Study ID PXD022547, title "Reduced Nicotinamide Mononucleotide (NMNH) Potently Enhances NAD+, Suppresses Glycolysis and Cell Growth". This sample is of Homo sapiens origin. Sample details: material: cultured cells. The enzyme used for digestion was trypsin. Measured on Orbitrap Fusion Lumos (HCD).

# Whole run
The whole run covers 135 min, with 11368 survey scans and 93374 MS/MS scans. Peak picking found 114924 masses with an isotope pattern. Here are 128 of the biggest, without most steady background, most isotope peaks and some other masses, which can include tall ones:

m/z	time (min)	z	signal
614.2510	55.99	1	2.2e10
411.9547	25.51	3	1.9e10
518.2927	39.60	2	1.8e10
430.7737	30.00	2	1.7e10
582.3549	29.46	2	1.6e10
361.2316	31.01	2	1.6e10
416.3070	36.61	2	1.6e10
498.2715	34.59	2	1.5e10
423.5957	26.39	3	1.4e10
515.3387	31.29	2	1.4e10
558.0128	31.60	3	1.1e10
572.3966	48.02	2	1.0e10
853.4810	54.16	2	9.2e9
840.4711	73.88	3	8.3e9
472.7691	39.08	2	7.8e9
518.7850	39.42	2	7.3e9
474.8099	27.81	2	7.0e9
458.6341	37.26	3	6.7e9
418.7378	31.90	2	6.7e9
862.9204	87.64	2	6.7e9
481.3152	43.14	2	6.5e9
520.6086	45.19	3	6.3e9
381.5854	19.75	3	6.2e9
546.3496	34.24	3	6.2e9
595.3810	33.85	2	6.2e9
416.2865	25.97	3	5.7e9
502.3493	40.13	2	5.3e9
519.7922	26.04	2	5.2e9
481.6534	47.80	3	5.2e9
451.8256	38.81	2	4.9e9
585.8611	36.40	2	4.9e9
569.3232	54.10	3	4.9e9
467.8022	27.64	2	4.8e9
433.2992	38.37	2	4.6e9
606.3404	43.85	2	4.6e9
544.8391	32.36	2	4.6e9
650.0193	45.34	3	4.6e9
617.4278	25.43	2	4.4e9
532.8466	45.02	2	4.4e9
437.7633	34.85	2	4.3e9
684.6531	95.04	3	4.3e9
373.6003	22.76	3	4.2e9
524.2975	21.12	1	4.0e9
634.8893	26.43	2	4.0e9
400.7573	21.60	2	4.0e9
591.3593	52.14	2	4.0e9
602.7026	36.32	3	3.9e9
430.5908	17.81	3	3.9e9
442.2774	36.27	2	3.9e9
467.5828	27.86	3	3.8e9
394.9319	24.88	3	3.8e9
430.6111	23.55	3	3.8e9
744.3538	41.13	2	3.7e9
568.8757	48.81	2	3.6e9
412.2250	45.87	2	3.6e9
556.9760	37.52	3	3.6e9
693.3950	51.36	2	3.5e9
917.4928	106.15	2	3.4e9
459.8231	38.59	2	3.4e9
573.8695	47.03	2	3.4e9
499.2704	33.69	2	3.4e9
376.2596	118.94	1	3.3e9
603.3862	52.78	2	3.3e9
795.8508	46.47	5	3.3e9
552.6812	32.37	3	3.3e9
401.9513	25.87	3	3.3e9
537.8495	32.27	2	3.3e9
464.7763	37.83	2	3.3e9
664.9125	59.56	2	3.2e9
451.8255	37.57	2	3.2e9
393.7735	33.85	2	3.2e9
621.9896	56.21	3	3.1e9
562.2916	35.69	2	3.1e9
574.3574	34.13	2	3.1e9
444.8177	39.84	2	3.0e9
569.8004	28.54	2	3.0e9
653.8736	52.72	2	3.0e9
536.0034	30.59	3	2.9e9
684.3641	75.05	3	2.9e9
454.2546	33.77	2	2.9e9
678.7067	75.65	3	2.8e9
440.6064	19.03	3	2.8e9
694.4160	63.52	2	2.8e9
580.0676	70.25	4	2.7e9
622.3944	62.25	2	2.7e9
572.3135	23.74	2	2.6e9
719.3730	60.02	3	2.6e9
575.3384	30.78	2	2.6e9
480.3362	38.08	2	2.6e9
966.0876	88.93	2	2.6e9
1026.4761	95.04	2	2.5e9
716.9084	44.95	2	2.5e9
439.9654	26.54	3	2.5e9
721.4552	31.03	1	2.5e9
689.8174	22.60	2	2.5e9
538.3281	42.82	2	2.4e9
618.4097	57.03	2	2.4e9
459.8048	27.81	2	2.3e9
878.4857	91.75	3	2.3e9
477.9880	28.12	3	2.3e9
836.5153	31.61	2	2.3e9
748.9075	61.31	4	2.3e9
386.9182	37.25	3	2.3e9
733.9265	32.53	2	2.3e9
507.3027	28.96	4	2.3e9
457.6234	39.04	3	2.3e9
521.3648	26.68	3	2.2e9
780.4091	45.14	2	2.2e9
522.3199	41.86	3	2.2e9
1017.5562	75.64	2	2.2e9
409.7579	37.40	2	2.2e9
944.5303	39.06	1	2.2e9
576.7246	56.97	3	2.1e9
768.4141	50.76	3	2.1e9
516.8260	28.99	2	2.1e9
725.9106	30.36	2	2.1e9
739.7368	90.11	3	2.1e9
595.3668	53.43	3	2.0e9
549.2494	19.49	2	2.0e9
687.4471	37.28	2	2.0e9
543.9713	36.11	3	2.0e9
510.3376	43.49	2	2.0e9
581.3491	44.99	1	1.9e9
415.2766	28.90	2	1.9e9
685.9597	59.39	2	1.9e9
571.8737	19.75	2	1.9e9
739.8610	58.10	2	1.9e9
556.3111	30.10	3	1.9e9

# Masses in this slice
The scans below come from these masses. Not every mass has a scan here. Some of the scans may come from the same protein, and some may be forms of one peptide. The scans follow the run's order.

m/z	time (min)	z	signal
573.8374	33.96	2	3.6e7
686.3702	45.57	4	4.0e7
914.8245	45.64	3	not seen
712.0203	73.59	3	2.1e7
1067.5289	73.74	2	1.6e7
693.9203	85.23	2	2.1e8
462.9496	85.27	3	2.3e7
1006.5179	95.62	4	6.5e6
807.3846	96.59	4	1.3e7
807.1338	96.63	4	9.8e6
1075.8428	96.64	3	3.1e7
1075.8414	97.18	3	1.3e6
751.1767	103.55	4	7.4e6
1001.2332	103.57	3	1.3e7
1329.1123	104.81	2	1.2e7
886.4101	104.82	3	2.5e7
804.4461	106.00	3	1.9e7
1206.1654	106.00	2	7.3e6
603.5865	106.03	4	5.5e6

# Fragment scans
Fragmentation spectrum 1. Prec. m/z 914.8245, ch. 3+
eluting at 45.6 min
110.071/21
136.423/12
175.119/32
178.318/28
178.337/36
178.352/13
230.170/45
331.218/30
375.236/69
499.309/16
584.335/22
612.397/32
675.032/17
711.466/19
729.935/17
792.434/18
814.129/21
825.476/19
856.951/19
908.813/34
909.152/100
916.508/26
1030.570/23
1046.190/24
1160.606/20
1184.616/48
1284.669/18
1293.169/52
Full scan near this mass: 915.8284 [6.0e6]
Ions assigned:
* 175.119 = y1
* 375.236 = y3
* 1030.570 = y9
* 916.508 = y14²⁺
* 814.129 = y17³⁺
* 792.434 = b9²⁺
* 856.951 = b10²⁺
* 1184.616 = b16²⁺
* 1284.669 = b18²⁺
* 908.813 = precursor-H2O³⁺
* 909.152 = precursor-NH3³⁺
* 110.071 = imm. H
* 230.170 = intact tag
Interpretation: [Acetyl]-MENHK[TMT6plex]SNNK[TMT6plex]ENITIVDISR, probability 0.90
From: Transmembrane protein 126A (TMEM126A, Q9H061)

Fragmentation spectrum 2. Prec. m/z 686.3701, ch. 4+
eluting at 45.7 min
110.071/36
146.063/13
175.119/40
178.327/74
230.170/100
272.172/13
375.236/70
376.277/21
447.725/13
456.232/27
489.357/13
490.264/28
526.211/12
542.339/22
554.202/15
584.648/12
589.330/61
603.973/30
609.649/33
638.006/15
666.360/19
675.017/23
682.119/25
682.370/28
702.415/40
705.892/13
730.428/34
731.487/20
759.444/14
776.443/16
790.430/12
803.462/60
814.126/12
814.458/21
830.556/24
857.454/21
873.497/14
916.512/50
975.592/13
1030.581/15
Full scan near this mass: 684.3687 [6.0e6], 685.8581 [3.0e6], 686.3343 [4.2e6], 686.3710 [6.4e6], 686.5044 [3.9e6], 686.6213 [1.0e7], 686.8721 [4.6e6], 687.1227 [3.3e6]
The same neutral mass as scan 1, in a different charge state and at about the same time. Shared peaks include that scan's y1, y3, y9, y14²⁺ and y17³⁺.
Ions assigned:
* 175.119 = y1
* 375.236 = y3
* 490.264 = y4
* 589.330 = y5
* 702.415 = y6
* 803.462 = y7
* 1030.581 = y9
* 916.512 = y14²⁺
* 730.428 = y15³⁺
* 814.126 = y17³⁺
* 554.202 = b4
* 456.232 = b5²⁺
* 609.649 = b11³⁺
* 447.725 = b5-NH3²⁺
* 146.063 = a1
* 526.211 = a4
* 682.119 = precursor-NH3⁴⁺
* 110.071 = imm. H
* 230.170 = intact tag
* 682.370 = precursor-NH3⁴⁺ iso1
* 814.458 = y17³⁺ iso1
Interpretation: [Acetyl]-MENHK[TMT6plex]SNNK[TMT6plex]ENITIVDISR, probability 0.99
From: Transmembrane protein 126A (TMEM126A, Q9H061)

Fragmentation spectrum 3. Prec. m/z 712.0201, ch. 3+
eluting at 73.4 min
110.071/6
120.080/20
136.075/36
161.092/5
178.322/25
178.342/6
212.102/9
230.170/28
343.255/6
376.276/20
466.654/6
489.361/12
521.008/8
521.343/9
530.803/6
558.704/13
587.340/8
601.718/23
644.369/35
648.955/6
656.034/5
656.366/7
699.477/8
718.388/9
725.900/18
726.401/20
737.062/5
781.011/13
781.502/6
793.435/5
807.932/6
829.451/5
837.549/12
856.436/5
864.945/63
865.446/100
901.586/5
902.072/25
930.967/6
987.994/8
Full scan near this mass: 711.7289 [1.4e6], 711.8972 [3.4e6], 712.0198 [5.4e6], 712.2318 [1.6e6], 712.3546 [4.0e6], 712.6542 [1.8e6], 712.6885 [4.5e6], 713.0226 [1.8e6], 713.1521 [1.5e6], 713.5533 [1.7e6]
Ions assigned:
* 161.092 = y2
* 343.255 = b1
* 530.803 = b7²⁺
* 587.340 = b8²⁺
* 644.369 = b9²⁺
* 725.900 = b10²⁺
* 864.945 = b12²⁺
* 856.436 = b12-NH3²⁺
* 136.075 = imm. Y
* 230.170 = intact tag
* 726.401 = b10²⁺ iso1
* 865.446 = b12²⁺ iso1
Interpretation: [TMT6plex]-ISPDRVYINYYDMNAA, probability 0.90
From: Macrophage migration inhibitory factor (MIF, P14174)

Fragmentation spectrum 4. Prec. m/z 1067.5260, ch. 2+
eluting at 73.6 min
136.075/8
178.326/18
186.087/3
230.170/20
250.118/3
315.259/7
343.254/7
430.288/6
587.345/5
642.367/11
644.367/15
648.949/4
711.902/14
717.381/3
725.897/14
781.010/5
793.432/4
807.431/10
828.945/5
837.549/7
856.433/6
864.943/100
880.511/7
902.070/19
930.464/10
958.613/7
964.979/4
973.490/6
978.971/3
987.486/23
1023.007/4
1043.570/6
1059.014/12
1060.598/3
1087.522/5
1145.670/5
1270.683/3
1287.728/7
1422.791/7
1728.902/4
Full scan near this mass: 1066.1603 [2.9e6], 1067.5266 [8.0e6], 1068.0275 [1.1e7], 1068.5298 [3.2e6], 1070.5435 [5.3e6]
The same neutral mass as scan 3, in a different charge state and at about the same time. The peaks in common include that scan's b1, b8²⁺, b9²⁺, b10²⁺ and b12²⁺.
Ions assigned:
* 343.254 = b1
* 430.288 = b2
* 642.367 = b4
* 1060.598 = b7
* 587.345 = b8²⁺
* 1287.728 = b9
* 644.367 = b9²⁺
* 725.897 = b10²⁺
* 807.431 = b11²⁺
* 864.943 = b12²⁺
* 930.464 = b13²⁺
* 987.486 = b14²⁺
* 1023.007 = b15²⁺
* 880.511 = b6-NH3
* 1043.570 = b7-NH3
* 717.381 = b10-NH3²⁺
* 856.433 = b12-NH3²⁺
* 978.971 = b14-NH3²⁺
* 315.259 = a1
* 1059.014 = precursor-NH3²⁺
* 186.087 = int NA
* 136.075 = imm. Y
* 230.170 = intact tag
Interpretation: [TMT6plex]-ISPDRVYINYYDMNAA, probability 0.99
From: Macrophage migration inhibitory factor (MIF, P14174)

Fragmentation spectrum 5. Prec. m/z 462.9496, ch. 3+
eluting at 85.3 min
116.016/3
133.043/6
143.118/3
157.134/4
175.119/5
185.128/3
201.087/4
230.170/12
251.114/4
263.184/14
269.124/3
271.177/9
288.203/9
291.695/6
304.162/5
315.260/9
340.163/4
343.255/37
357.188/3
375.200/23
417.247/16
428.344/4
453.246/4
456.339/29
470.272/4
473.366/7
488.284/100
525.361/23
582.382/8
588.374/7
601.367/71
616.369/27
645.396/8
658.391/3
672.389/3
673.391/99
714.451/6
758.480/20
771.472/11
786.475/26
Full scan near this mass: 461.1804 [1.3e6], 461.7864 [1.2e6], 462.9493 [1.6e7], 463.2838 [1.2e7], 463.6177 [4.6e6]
Ions assigned:
* 288.203 = y2
* 417.247 = y3
* 488.284 = y4
* 601.367 = y5
* 714.451 = y6
* 771.472 = y7
* 343.255 = b1
* 456.339 = b2
* 616.369 = b3
* 673.391 = b4
* 786.475 = b5
* 271.177 = y2-NH3
* 470.272 = y4-H2O
* 315.260 = a1
* 428.344 = a2
* 588.374 = a3
* 645.396 = a4
* 758.480 = a5
* 157.134 = int LA-CO
* 185.128 = int LA
* 201.087 = int AE
* 357.188 = int AER
* 133.043 = imm. C(cam)
* 230.170 = intact tag
Interpretation: [TMT6plex]-LLC[Carbamidomethyl]GLLAERL, probability 0.99
From: Macrophage migration inhibitory factor (MIF, P14174)

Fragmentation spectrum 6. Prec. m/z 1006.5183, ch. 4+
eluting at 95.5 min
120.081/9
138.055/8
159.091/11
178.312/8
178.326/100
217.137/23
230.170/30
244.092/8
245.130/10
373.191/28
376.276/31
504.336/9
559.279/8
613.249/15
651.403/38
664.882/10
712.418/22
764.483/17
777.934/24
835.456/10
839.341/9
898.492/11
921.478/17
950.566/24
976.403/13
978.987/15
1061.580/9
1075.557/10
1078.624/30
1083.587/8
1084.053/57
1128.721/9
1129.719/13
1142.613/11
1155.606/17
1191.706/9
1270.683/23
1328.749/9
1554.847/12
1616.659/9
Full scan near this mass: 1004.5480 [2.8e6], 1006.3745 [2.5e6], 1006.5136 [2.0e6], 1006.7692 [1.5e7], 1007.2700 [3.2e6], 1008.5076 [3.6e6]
Ions assigned:
* 376.276 = y1
* 504.336 = y2
* 651.403 = y3
* 764.483 = y4
* 950.566 = y5
* 1078.624 = y6
* 1191.706 = y7
* 1328.749 = y8
* 664.882 = y8²⁺
* 1554.847 = y10
* 777.934 = y10²⁺
* 835.456 = y11²⁺
* 921.478 = y13²⁺
* 978.987 = y14²⁺
* 1084.053 = y16²⁺
* 1155.606 = y26³⁺
* 245.130 = b2
* 373.191 = b3
* 559.279 = b4
* 1142.613 = b7
* 1270.683 = b8
* 1061.580 = y6-NH3
* 1075.557 = y16-NH3²⁺
* 217.137 = a2
* 244.092 = int GEG
* 613.249 = int PLDGDD
* 712.418 = int PK[TMT6plex]EQ
* 120.081 = imm. F
* 159.091 = imm. W
* 230.170 = intact tag
Interpretation: MLQWPK[TMT6plex]EQPFGEGVPLDGDDPEHIQWIFQK[TMT6plex], probability 0.99
From: NEDD8-activating enzyme E1 catalytic subunit (UBA3, Q8TBC4)

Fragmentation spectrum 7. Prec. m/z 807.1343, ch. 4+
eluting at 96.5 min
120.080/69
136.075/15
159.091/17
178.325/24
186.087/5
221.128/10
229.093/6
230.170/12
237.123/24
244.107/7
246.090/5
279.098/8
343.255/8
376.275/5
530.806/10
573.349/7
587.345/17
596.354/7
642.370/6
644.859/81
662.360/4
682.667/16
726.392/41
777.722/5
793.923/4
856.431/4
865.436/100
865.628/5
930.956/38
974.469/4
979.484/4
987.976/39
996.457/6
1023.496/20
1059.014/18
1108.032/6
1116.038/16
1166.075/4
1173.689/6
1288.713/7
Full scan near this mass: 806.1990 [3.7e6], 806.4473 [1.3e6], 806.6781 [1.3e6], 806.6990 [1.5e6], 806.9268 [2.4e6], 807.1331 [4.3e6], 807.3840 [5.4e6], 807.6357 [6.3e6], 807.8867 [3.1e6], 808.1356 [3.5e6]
Against scan 3, the neutral mass is about 1091.47 Da heavier. The peaks in common include that scan's b1, b7²⁺ and b8²⁺.
Ions assigned:
* 237.123 = y2
* 343.255 = b1
* 642.370 = b4
* 530.806 = b7²⁺
* 1173.689 = b8
* 587.345 = b8²⁺
* 1288.713 = b9
* 644.859 = b9²⁺
* 726.392 = b10²⁺
* 865.436 = b12²⁺
* 930.956 = b13²⁺
* 987.976 = b14²⁺
* 1023.496 = b15²⁺
* 1059.014 = b16²⁺
* 1116.038 = b17²⁺
* 856.431 = b12-H2O²⁺
* 186.087 = int NA
* 229.093 = int NN
* 244.107 = int GW
* 246.090 = int MN
* 279.098 = int N[Deamidated]Y
* 120.080 = imm. F
* 136.075 = imm. Y
* 159.091 = imm. W
* 230.170 = intact tag
Interpretation: [TMT6plex]-ISPDRVYIN[Deamidated]YYDMNAANVGWNNSTFA, probability 0.99
From: Macrophage migration inhibitory factor (MIF, P14174)

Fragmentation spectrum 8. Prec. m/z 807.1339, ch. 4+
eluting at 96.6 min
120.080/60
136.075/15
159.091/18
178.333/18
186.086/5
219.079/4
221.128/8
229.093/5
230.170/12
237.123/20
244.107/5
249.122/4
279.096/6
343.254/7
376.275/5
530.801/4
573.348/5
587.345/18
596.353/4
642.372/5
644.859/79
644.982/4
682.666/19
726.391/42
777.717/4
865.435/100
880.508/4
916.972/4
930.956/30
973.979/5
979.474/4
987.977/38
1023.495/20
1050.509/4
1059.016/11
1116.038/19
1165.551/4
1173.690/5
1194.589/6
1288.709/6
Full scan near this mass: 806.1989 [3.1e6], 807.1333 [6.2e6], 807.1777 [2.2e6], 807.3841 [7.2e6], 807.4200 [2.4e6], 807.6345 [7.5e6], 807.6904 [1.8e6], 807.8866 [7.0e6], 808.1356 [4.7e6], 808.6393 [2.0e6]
The same precursor as scan 7 and at about the same time. Shared peaks include scan 7's b10²⁺, b12²⁺, b13²⁺, b14²⁺, b15²⁺, b16²⁺, b17²⁺ and y2.
Ions assigned:
* 237.123 = y2
* 343.254 = b1
* 642.372 = b4
* 530.801 = b7²⁺
* 1173.690 = b8
* 587.345 = b8²⁺
* 1288.709 = b9
* 644.859 = b9²⁺
* 726.391 = b10²⁺
* 865.435 = b12²⁺
* 930.956 = b13²⁺
* 987.977 = b14²⁺
* 1023.495 = b15²⁺
* 1059.016 = b16²⁺
* 1116.038 = b17²⁺
* 880.508 = b6-NH3
* 1050.509 = b16-NH3²⁺
* 186.086 = int NA
* 221.128 = int TF-CO
* 229.093 = int NN
* 244.107 = int GW
* 249.122 = int TF
* 279.096 = int N[Deamidated]Y
* 120.080 = imm. F
* 136.075 = imm. Y
* 159.091 = imm. W
* 230.170 = intact tag
Interpretation: [TMT6plex]-ISPDRVYIN[Deamidated]YYDMNAANVGWNNSTFA, probability 0.99
From: Macrophage migration inhibitory factor (MIF, P14174)

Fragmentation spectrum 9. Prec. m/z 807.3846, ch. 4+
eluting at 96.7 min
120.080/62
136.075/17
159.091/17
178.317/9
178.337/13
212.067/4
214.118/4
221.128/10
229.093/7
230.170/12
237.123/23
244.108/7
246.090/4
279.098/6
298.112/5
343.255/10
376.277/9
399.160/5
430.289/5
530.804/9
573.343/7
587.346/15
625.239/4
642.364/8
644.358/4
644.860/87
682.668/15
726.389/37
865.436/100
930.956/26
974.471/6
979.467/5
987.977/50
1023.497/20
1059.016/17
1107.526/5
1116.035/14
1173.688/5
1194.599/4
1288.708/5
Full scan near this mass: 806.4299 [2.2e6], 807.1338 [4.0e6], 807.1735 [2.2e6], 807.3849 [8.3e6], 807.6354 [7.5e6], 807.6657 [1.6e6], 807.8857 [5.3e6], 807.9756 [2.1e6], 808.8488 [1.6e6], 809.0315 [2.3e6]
Ions assigned:
* 237.123 = y2
* 343.255 = b1
* 430.289 = b2
* 642.364 = b4
* 530.804 = b7²⁺
* 1173.688 = b8
* 587.346 = b8²⁺
* 1288.708 = b9
* 644.860 = b9²⁺
* 726.389 = b10²⁺
* 865.436 = b12²⁺
* 930.956 = b13²⁺
* 987.977 = b14²⁺
* 1023.497 = b15²⁺
* 1059.016 = b16²⁺
* 1116.035 = b17²⁺
* 979.467 = b14-NH3²⁺
* 1107.526 = b17-NH3²⁺
* 214.118 = int NV
* 229.093 = int NN
* 244.108 = int GW
* 246.090 = int MN
* 279.098 = int N[Deamidated]Y
* 120.080 = imm. F
* 136.075 = imm. Y
* 159.091 = imm. W
* 230.170 = intact tag
Interpretation: [TMT6plex]-ISPDRVYIN[Deamidated]YYDMNAANVGWNNSTFA picked at isotope +1, probability 0.80 / another sequence or form, probability 0.20
From: Macrophage migration inhibitory factor (MIF, P14174), if the peptide is right

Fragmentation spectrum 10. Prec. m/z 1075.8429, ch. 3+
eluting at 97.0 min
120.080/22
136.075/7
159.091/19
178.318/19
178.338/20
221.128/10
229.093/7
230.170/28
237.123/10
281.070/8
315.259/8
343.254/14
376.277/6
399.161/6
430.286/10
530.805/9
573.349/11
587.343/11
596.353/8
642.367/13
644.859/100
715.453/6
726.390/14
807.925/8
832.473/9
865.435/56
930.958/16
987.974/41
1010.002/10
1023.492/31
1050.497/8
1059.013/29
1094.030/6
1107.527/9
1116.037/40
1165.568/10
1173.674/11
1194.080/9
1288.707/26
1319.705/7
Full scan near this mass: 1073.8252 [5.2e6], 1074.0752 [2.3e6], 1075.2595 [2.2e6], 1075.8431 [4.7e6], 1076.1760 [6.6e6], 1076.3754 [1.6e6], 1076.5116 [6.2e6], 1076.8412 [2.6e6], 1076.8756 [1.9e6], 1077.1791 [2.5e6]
The same neutral mass as scan 8, at another charge and at about the same time. Recurring here: that scan's b10²⁺, b12²⁺, b13²⁺, b14²⁺, b15²⁺, b16²⁺, b17²⁺ and y2.
Ions assigned:
* 237.123 = y2
* 343.254 = b1
* 430.286 = b2
* 642.367 = b4
* 530.805 = b7²⁺
* 1173.674 = b8
* 587.343 = b8²⁺
* 1288.707 = b9
* 644.859 = b9²⁺
* 726.390 = b10²⁺
* 807.925 = b11²⁺
* 865.435 = b12²⁺
* 930.958 = b13²⁺
* 987.974 = b14²⁺
* 1023.492 = b15²⁺
* 1059.013 = b16²⁺
* 1116.037 = b17²⁺
* 1165.568 = b18²⁺
* 1194.080 = b19²⁺
* 1050.497 = b16-NH3²⁺
* 1107.527 = b17-NH3²⁺
* 315.259 = a1
* 229.093 = int NN
* 120.080 = imm. F
* 136.075 = imm. Y
* 159.091 = imm. W
* 230.170 = intact tag
Interpretation: [TMT6plex]-ISPDRVYIN[Deamidated]YYDMNAANVGWNNSTFA, probability 0.99
From: Macrophage migration inhibitory factor (MIF, P14174)

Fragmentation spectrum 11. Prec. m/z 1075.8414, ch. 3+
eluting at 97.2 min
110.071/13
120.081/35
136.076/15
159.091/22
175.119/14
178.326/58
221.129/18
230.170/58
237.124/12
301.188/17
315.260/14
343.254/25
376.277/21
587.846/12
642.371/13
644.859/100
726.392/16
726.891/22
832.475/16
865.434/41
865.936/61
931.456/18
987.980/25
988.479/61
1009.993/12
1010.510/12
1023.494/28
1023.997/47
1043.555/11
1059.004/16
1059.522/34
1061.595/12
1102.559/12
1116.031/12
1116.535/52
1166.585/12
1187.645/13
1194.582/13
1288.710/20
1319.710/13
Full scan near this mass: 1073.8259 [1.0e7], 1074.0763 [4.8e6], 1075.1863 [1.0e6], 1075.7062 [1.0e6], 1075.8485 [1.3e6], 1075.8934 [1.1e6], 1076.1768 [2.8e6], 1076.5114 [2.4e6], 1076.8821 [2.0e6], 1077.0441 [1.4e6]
Same neutral mass as scan 8, at another charge. The peaks in common include scan 8's b9²⁺, b10²⁺, b12²⁺, b14²⁺, b15²⁺, b16²⁺, b17²⁺ and y2.
Ions assigned:
* 237.124 = y2
* 343.254 = b1
* 642.371 = b4
* 1288.710 = b9
* 644.859 = b9²⁺
* 726.392 = b10²⁺
* 865.434 = b12²⁺
* 987.980 = b14²⁺
* 1023.494 = b15²⁺
* 1059.004 = b16²⁺
* 1116.031 = b17²⁺
* 315.260 = a1
* 120.081 = imm. F
* 136.076 = imm. Y
* 159.091 = imm. W
* 230.170 = intact tag
* 726.891 = b10²⁺ iso1
* 865.936 = b12²⁺ iso1
* 1023.997 = b15²⁺ iso1
Interpretation: [TMT6plex]-ISPDRVYIN[Deamidated]YYDMNAANVGWNNSTFA, probability 0.60 / another sequence or form, probability 0.40
From: Macrophage migration inhibitory factor (MIF, P14174), if the peptide is right

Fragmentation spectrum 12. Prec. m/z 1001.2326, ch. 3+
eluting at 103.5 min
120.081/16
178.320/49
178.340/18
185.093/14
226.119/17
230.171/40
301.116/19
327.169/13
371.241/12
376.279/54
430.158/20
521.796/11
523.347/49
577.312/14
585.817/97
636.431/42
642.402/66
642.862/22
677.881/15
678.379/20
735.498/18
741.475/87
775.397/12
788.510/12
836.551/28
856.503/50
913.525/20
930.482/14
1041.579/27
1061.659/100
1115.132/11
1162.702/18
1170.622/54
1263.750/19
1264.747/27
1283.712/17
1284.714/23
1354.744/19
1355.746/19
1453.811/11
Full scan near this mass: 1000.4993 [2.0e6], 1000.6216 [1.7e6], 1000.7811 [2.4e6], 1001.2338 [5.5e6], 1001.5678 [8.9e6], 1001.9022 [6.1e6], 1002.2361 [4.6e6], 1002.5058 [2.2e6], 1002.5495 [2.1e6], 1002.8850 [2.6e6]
Ions assigned:
* 376.279 = y1
* 523.347 = y2
* 636.431 = y3
* 735.498 = y4
* 836.551 = y5
* 1061.659 = y7
* 1162.702 = y8
* 1263.750 = y9
* 642.402 = b4
* 741.475 = b5
* 856.503 = b6
* 913.525 = b7
* 1041.579 = b8
* 1170.622 = b9
* 1283.712 = b10
* 1354.744 = b11
* 1453.811 = b12
* 226.119 = int PQ
* 301.116 = int DGQ
* 327.169 = int TPQ
* 430.158 = int DGQE
* 120.081 = imm. F
* 230.171 = intact tag
* 1264.747 = y9 iso1
* 1284.714 = b10 iso1
* 1355.746 = b11 iso1
Interpretation: [TMT6plex]-ELGLVDGQELAVADVTTPQTVLFK[TMT6plex], probability 0.99
From: NEDD8-activating enzyme E1 catalytic subunit (UBA3, Q8TBC4)

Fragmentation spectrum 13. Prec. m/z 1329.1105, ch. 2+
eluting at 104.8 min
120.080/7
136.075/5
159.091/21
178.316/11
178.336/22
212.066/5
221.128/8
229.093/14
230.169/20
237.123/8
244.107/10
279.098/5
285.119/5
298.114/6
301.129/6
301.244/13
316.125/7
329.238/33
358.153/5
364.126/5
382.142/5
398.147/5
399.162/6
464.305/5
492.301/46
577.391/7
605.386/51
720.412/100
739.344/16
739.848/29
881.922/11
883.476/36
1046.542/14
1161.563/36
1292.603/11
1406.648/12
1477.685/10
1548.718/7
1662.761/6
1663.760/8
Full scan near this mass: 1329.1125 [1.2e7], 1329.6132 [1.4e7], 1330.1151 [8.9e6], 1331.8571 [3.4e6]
Against scan 8, this peptide measures about 568.30 Da lighter. The peaks in common include that scan's y2. Shifted by that mass: scan 8's b8 to 605.386 (b3 here), b9 to 720.412 (b4 here).
Ions assigned:
* 237.123 = y2
* 329.238 = b1
* 492.301 = b2
* 605.386 = b3
* 720.412 = b4
* 883.476 = b5
* 1046.542 = b6
* 1161.563 = b7
* 1292.603 = b8
* 1406.648 = b9
* 1477.685 = b10
* 1548.718 = b11
* 1662.761 = b12
* 301.244 = a1
* 464.305 = a2
* 577.391 = a3
* 229.093 = int NN
* 244.107 = int GW
* 279.098 = int N[Deamidated]Y
* 298.114 = int NNS-H2O
* 301.129 = int WN
* 316.125 = int NNS
* 358.153 = int GWN
* 120.080 = imm. F
* 136.075 = imm. Y
* 159.091 = imm. W
* 230.169 = intact tag
* 1663.760 = b12 iso1
Interpretation: [TMT6plex]-VYIN[Deamidated]YYDMNAANVGWNNSTFA, probability 0.99
From: Macrophage migration inhibitory factor (MIF, P14174)

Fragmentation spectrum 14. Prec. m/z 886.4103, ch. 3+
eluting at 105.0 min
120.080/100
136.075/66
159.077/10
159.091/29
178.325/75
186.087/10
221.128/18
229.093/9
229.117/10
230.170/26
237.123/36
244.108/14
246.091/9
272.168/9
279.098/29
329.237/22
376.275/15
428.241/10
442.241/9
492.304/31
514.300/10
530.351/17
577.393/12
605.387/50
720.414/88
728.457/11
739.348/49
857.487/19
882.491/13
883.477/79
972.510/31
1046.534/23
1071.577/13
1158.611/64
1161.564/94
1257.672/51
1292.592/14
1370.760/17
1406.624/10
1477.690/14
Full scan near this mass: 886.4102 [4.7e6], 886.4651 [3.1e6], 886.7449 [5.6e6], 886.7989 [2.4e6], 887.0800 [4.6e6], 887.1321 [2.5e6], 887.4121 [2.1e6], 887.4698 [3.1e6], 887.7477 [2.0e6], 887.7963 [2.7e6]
The same neutral mass as scan 13, in a different charge state and at about the same time. Shared peaks include scan 13's b3, b4, b5, b6, b7, b8, b10 and y2.
Ions assigned:
* 237.123 = y2
* 329.237 = b1
* 492.304 = b2
* 605.387 = b3
* 720.414 = b4
* 883.477 = b5
* 1046.534 = b6
* 1161.564 = b7
* 1292.592 = b8
* 1477.690 = b10
* 577.393 = a3
* 186.087 = int NA
* 229.093 = int NN
* 229.117 = int IN[Deamidated]
* 244.108 = int GW
* 246.091 = int MN
* 279.098 = int N[Deamidated]Y
* 120.080 = imm. F
* 136.075 = imm. Y
* 159.091 = imm. W
* 230.170 = intact tag
Interpretation: [TMT6plex]-VYIN[Deamidated]YYDMNAANVGWNNSTFA, probability 0.99
From: Macrophage migration inhibitory factor (MIF, P14174)

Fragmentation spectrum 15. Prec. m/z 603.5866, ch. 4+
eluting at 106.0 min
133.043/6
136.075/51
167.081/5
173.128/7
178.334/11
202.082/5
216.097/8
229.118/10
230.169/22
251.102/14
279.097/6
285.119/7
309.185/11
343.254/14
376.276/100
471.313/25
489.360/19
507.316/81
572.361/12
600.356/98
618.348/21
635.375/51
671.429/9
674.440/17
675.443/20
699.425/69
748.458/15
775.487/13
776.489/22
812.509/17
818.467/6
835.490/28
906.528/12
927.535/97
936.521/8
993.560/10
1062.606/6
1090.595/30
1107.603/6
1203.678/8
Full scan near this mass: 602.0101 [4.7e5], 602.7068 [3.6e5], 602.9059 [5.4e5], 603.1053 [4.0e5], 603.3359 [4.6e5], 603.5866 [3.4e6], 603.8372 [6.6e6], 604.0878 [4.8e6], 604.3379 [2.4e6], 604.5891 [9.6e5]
Ions assigned:
* 376.276 = y1
* 507.316 = y2
* 635.375 = y3
* 748.458 = y4
* 835.490 = y5
* 906.528 = y6
* 993.560 = y7
* 1107.603 = y8
* 343.254 = b1
* 471.313 = b2
* 600.356 = b3
* 699.425 = b4
* 812.509 = b5
* 927.535 = b6
* 1090.595 = b7
* 1203.678 = b8
* 618.348 = y3-NH3
* 818.467 = y5-NH3
* 572.361 = a3
* 671.429 = a4
* 1062.606 = a7
* 202.082 = int NS
* 216.097 = int TN
* 229.118 = int EV
* 251.102 = int DY-CO
* 279.097 = int DY
* 136.075 = imm. Y
* 230.169 = intact tag
Interpretation: [TMT6plex]-LQEVLDYLTNSASLQMK[TMT6plex], probability 0.99
From: NEDD8-activating enzyme E1 catalytic subunit (UBA3, Q8TBC4)

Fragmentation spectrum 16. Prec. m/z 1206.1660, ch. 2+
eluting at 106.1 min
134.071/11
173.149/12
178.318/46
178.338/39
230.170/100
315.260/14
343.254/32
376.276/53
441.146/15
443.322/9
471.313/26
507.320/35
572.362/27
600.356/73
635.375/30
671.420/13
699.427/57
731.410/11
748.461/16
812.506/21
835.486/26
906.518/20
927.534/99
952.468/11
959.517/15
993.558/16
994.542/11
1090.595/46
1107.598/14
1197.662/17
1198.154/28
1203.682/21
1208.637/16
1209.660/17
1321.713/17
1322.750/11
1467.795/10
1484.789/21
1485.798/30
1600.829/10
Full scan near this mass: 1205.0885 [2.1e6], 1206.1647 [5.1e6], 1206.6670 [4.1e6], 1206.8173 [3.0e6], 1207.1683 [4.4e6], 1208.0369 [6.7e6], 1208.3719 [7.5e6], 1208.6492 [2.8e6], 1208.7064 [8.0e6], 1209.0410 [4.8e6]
Same neutral mass as scan 15, in a different charge state and at about the same time. The peaks in common include that scan's y1, y2, y3, y4, y5, y6, y7 and y8.
Ions assigned:
* 376.276 = y1
* 507.320 = y2
* 635.375 = y3
* 748.461 = y4
* 835.486 = y5
* 906.518 = y6
* 993.558 = y7
* 1107.598 = y8
* 1208.637 = y9
* 1484.789 = y11
* 343.254 = b1
* 471.313 = b2
* 600.356 = b3
* 699.427 = b4
* 812.506 = b5
* 927.534 = b6
* 1090.595 = b7
* 1203.682 = b8
* 315.260 = a1
* 443.322 = a2
* 572.362 = a3
* 1197.662 = precursor-NH3²⁺
* 230.170 = intact tag
* 1198.154 = precursor-NH3²⁺ iso1
* 1485.798 = y11 iso1
Interpretation: [TMT6plex]-LQEVLDYLTNSASLQMK[TMT6plex], probability 0.99
From: NEDD8-activating enzyme E1 catalytic subunit (UBA3, Q8TBC4)

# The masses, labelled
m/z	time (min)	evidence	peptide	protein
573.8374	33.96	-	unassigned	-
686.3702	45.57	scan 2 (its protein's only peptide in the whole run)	[Acetyl]-MENHK[TMT6plex]SNNK[TMT6plex]ENITIVDISR	TMEM126A (rests on one peptide)
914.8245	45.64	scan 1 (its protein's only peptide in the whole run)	[Acetyl]-MENHK[TMT6plex]SNNK[TMT6plex]ENITIVDISR	TMEM126A (rests on one peptide)
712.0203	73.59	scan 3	[TMT6plex]-ISPDRVYINYYDMNAA	MIF
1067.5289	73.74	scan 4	[TMT6plex]-ISPDRVYINYYDMNAA	MIF
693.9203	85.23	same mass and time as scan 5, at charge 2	[TMT6plex]-LLC[Carbamidomethyl]GLLAERL	MIF
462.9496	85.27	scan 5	[TMT6plex]-LLC[Carbamidomethyl]GLLAERL	MIF
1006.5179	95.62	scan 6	MLQWPK[TMT6plex]EQPFGEGVPLDGDDPEHIQWIFQK[TMT6plex]	UBA3
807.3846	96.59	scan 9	[TMT6plex]-ISPDRVYIN[Deamidated]YYDMNAANVGWNNSTFA picked at isotope +1 (uncertain)	MIF, if the peptide is right
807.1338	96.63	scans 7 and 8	[TMT6plex]-ISPDRVYIN[Deamidated]YYDMNAANVGWNNSTFA	MIF
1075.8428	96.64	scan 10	[TMT6plex]-ISPDRVYIN[Deamidated]YYDMNAANVGWNNSTFA	MIF
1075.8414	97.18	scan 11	[TMT6plex]-ISPDRVYIN[Deamidated]YYDMNAANVGWNNSTFA (uncertain)	MIF, if the peptide is right
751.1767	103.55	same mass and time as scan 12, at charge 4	[TMT6plex]-ELGLVDGQELAVADVTTPQTVLFK[TMT6plex]	UBA3
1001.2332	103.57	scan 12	[TMT6plex]-ELGLVDGQELAVADVTTPQTVLFK[TMT6plex]	UBA3
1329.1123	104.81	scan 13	[TMT6plex]-VYIN[Deamidated]YYDMNAANVGWNNSTFA	MIF
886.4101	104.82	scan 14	[TMT6plex]-VYIN[Deamidated]YYDMNAANVGWNNSTFA	MIF
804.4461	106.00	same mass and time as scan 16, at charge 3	[TMT6plex]-LQEVLDYLTNSASLQMK[TMT6plex]	UBA3
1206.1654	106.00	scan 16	[TMT6plex]-LQEVLDYLTNSASLQMK[TMT6plex]	UBA3
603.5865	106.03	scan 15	[TMT6plex]-LQEVLDYLTNSASLQMK[TMT6plex]	UBA3

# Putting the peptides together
- Scans 3, 4, 5, 7, 8, 10, 13 and 14: 4 peptides of Macrophage migration inhibitory factor (MIF, P14174). These scans cover residues 79-88 and 90-115 of its 115 residues. Scans 9 and 11 may belong here too.
- Scans 6, 12, 15 and 16: 3 peptides of NEDD8-activating enzyme E1 catalytic subunit (UBA3, Q8TBC4). These scans cover residues 255-284, 382-398 and 435-458 of its 463 residues.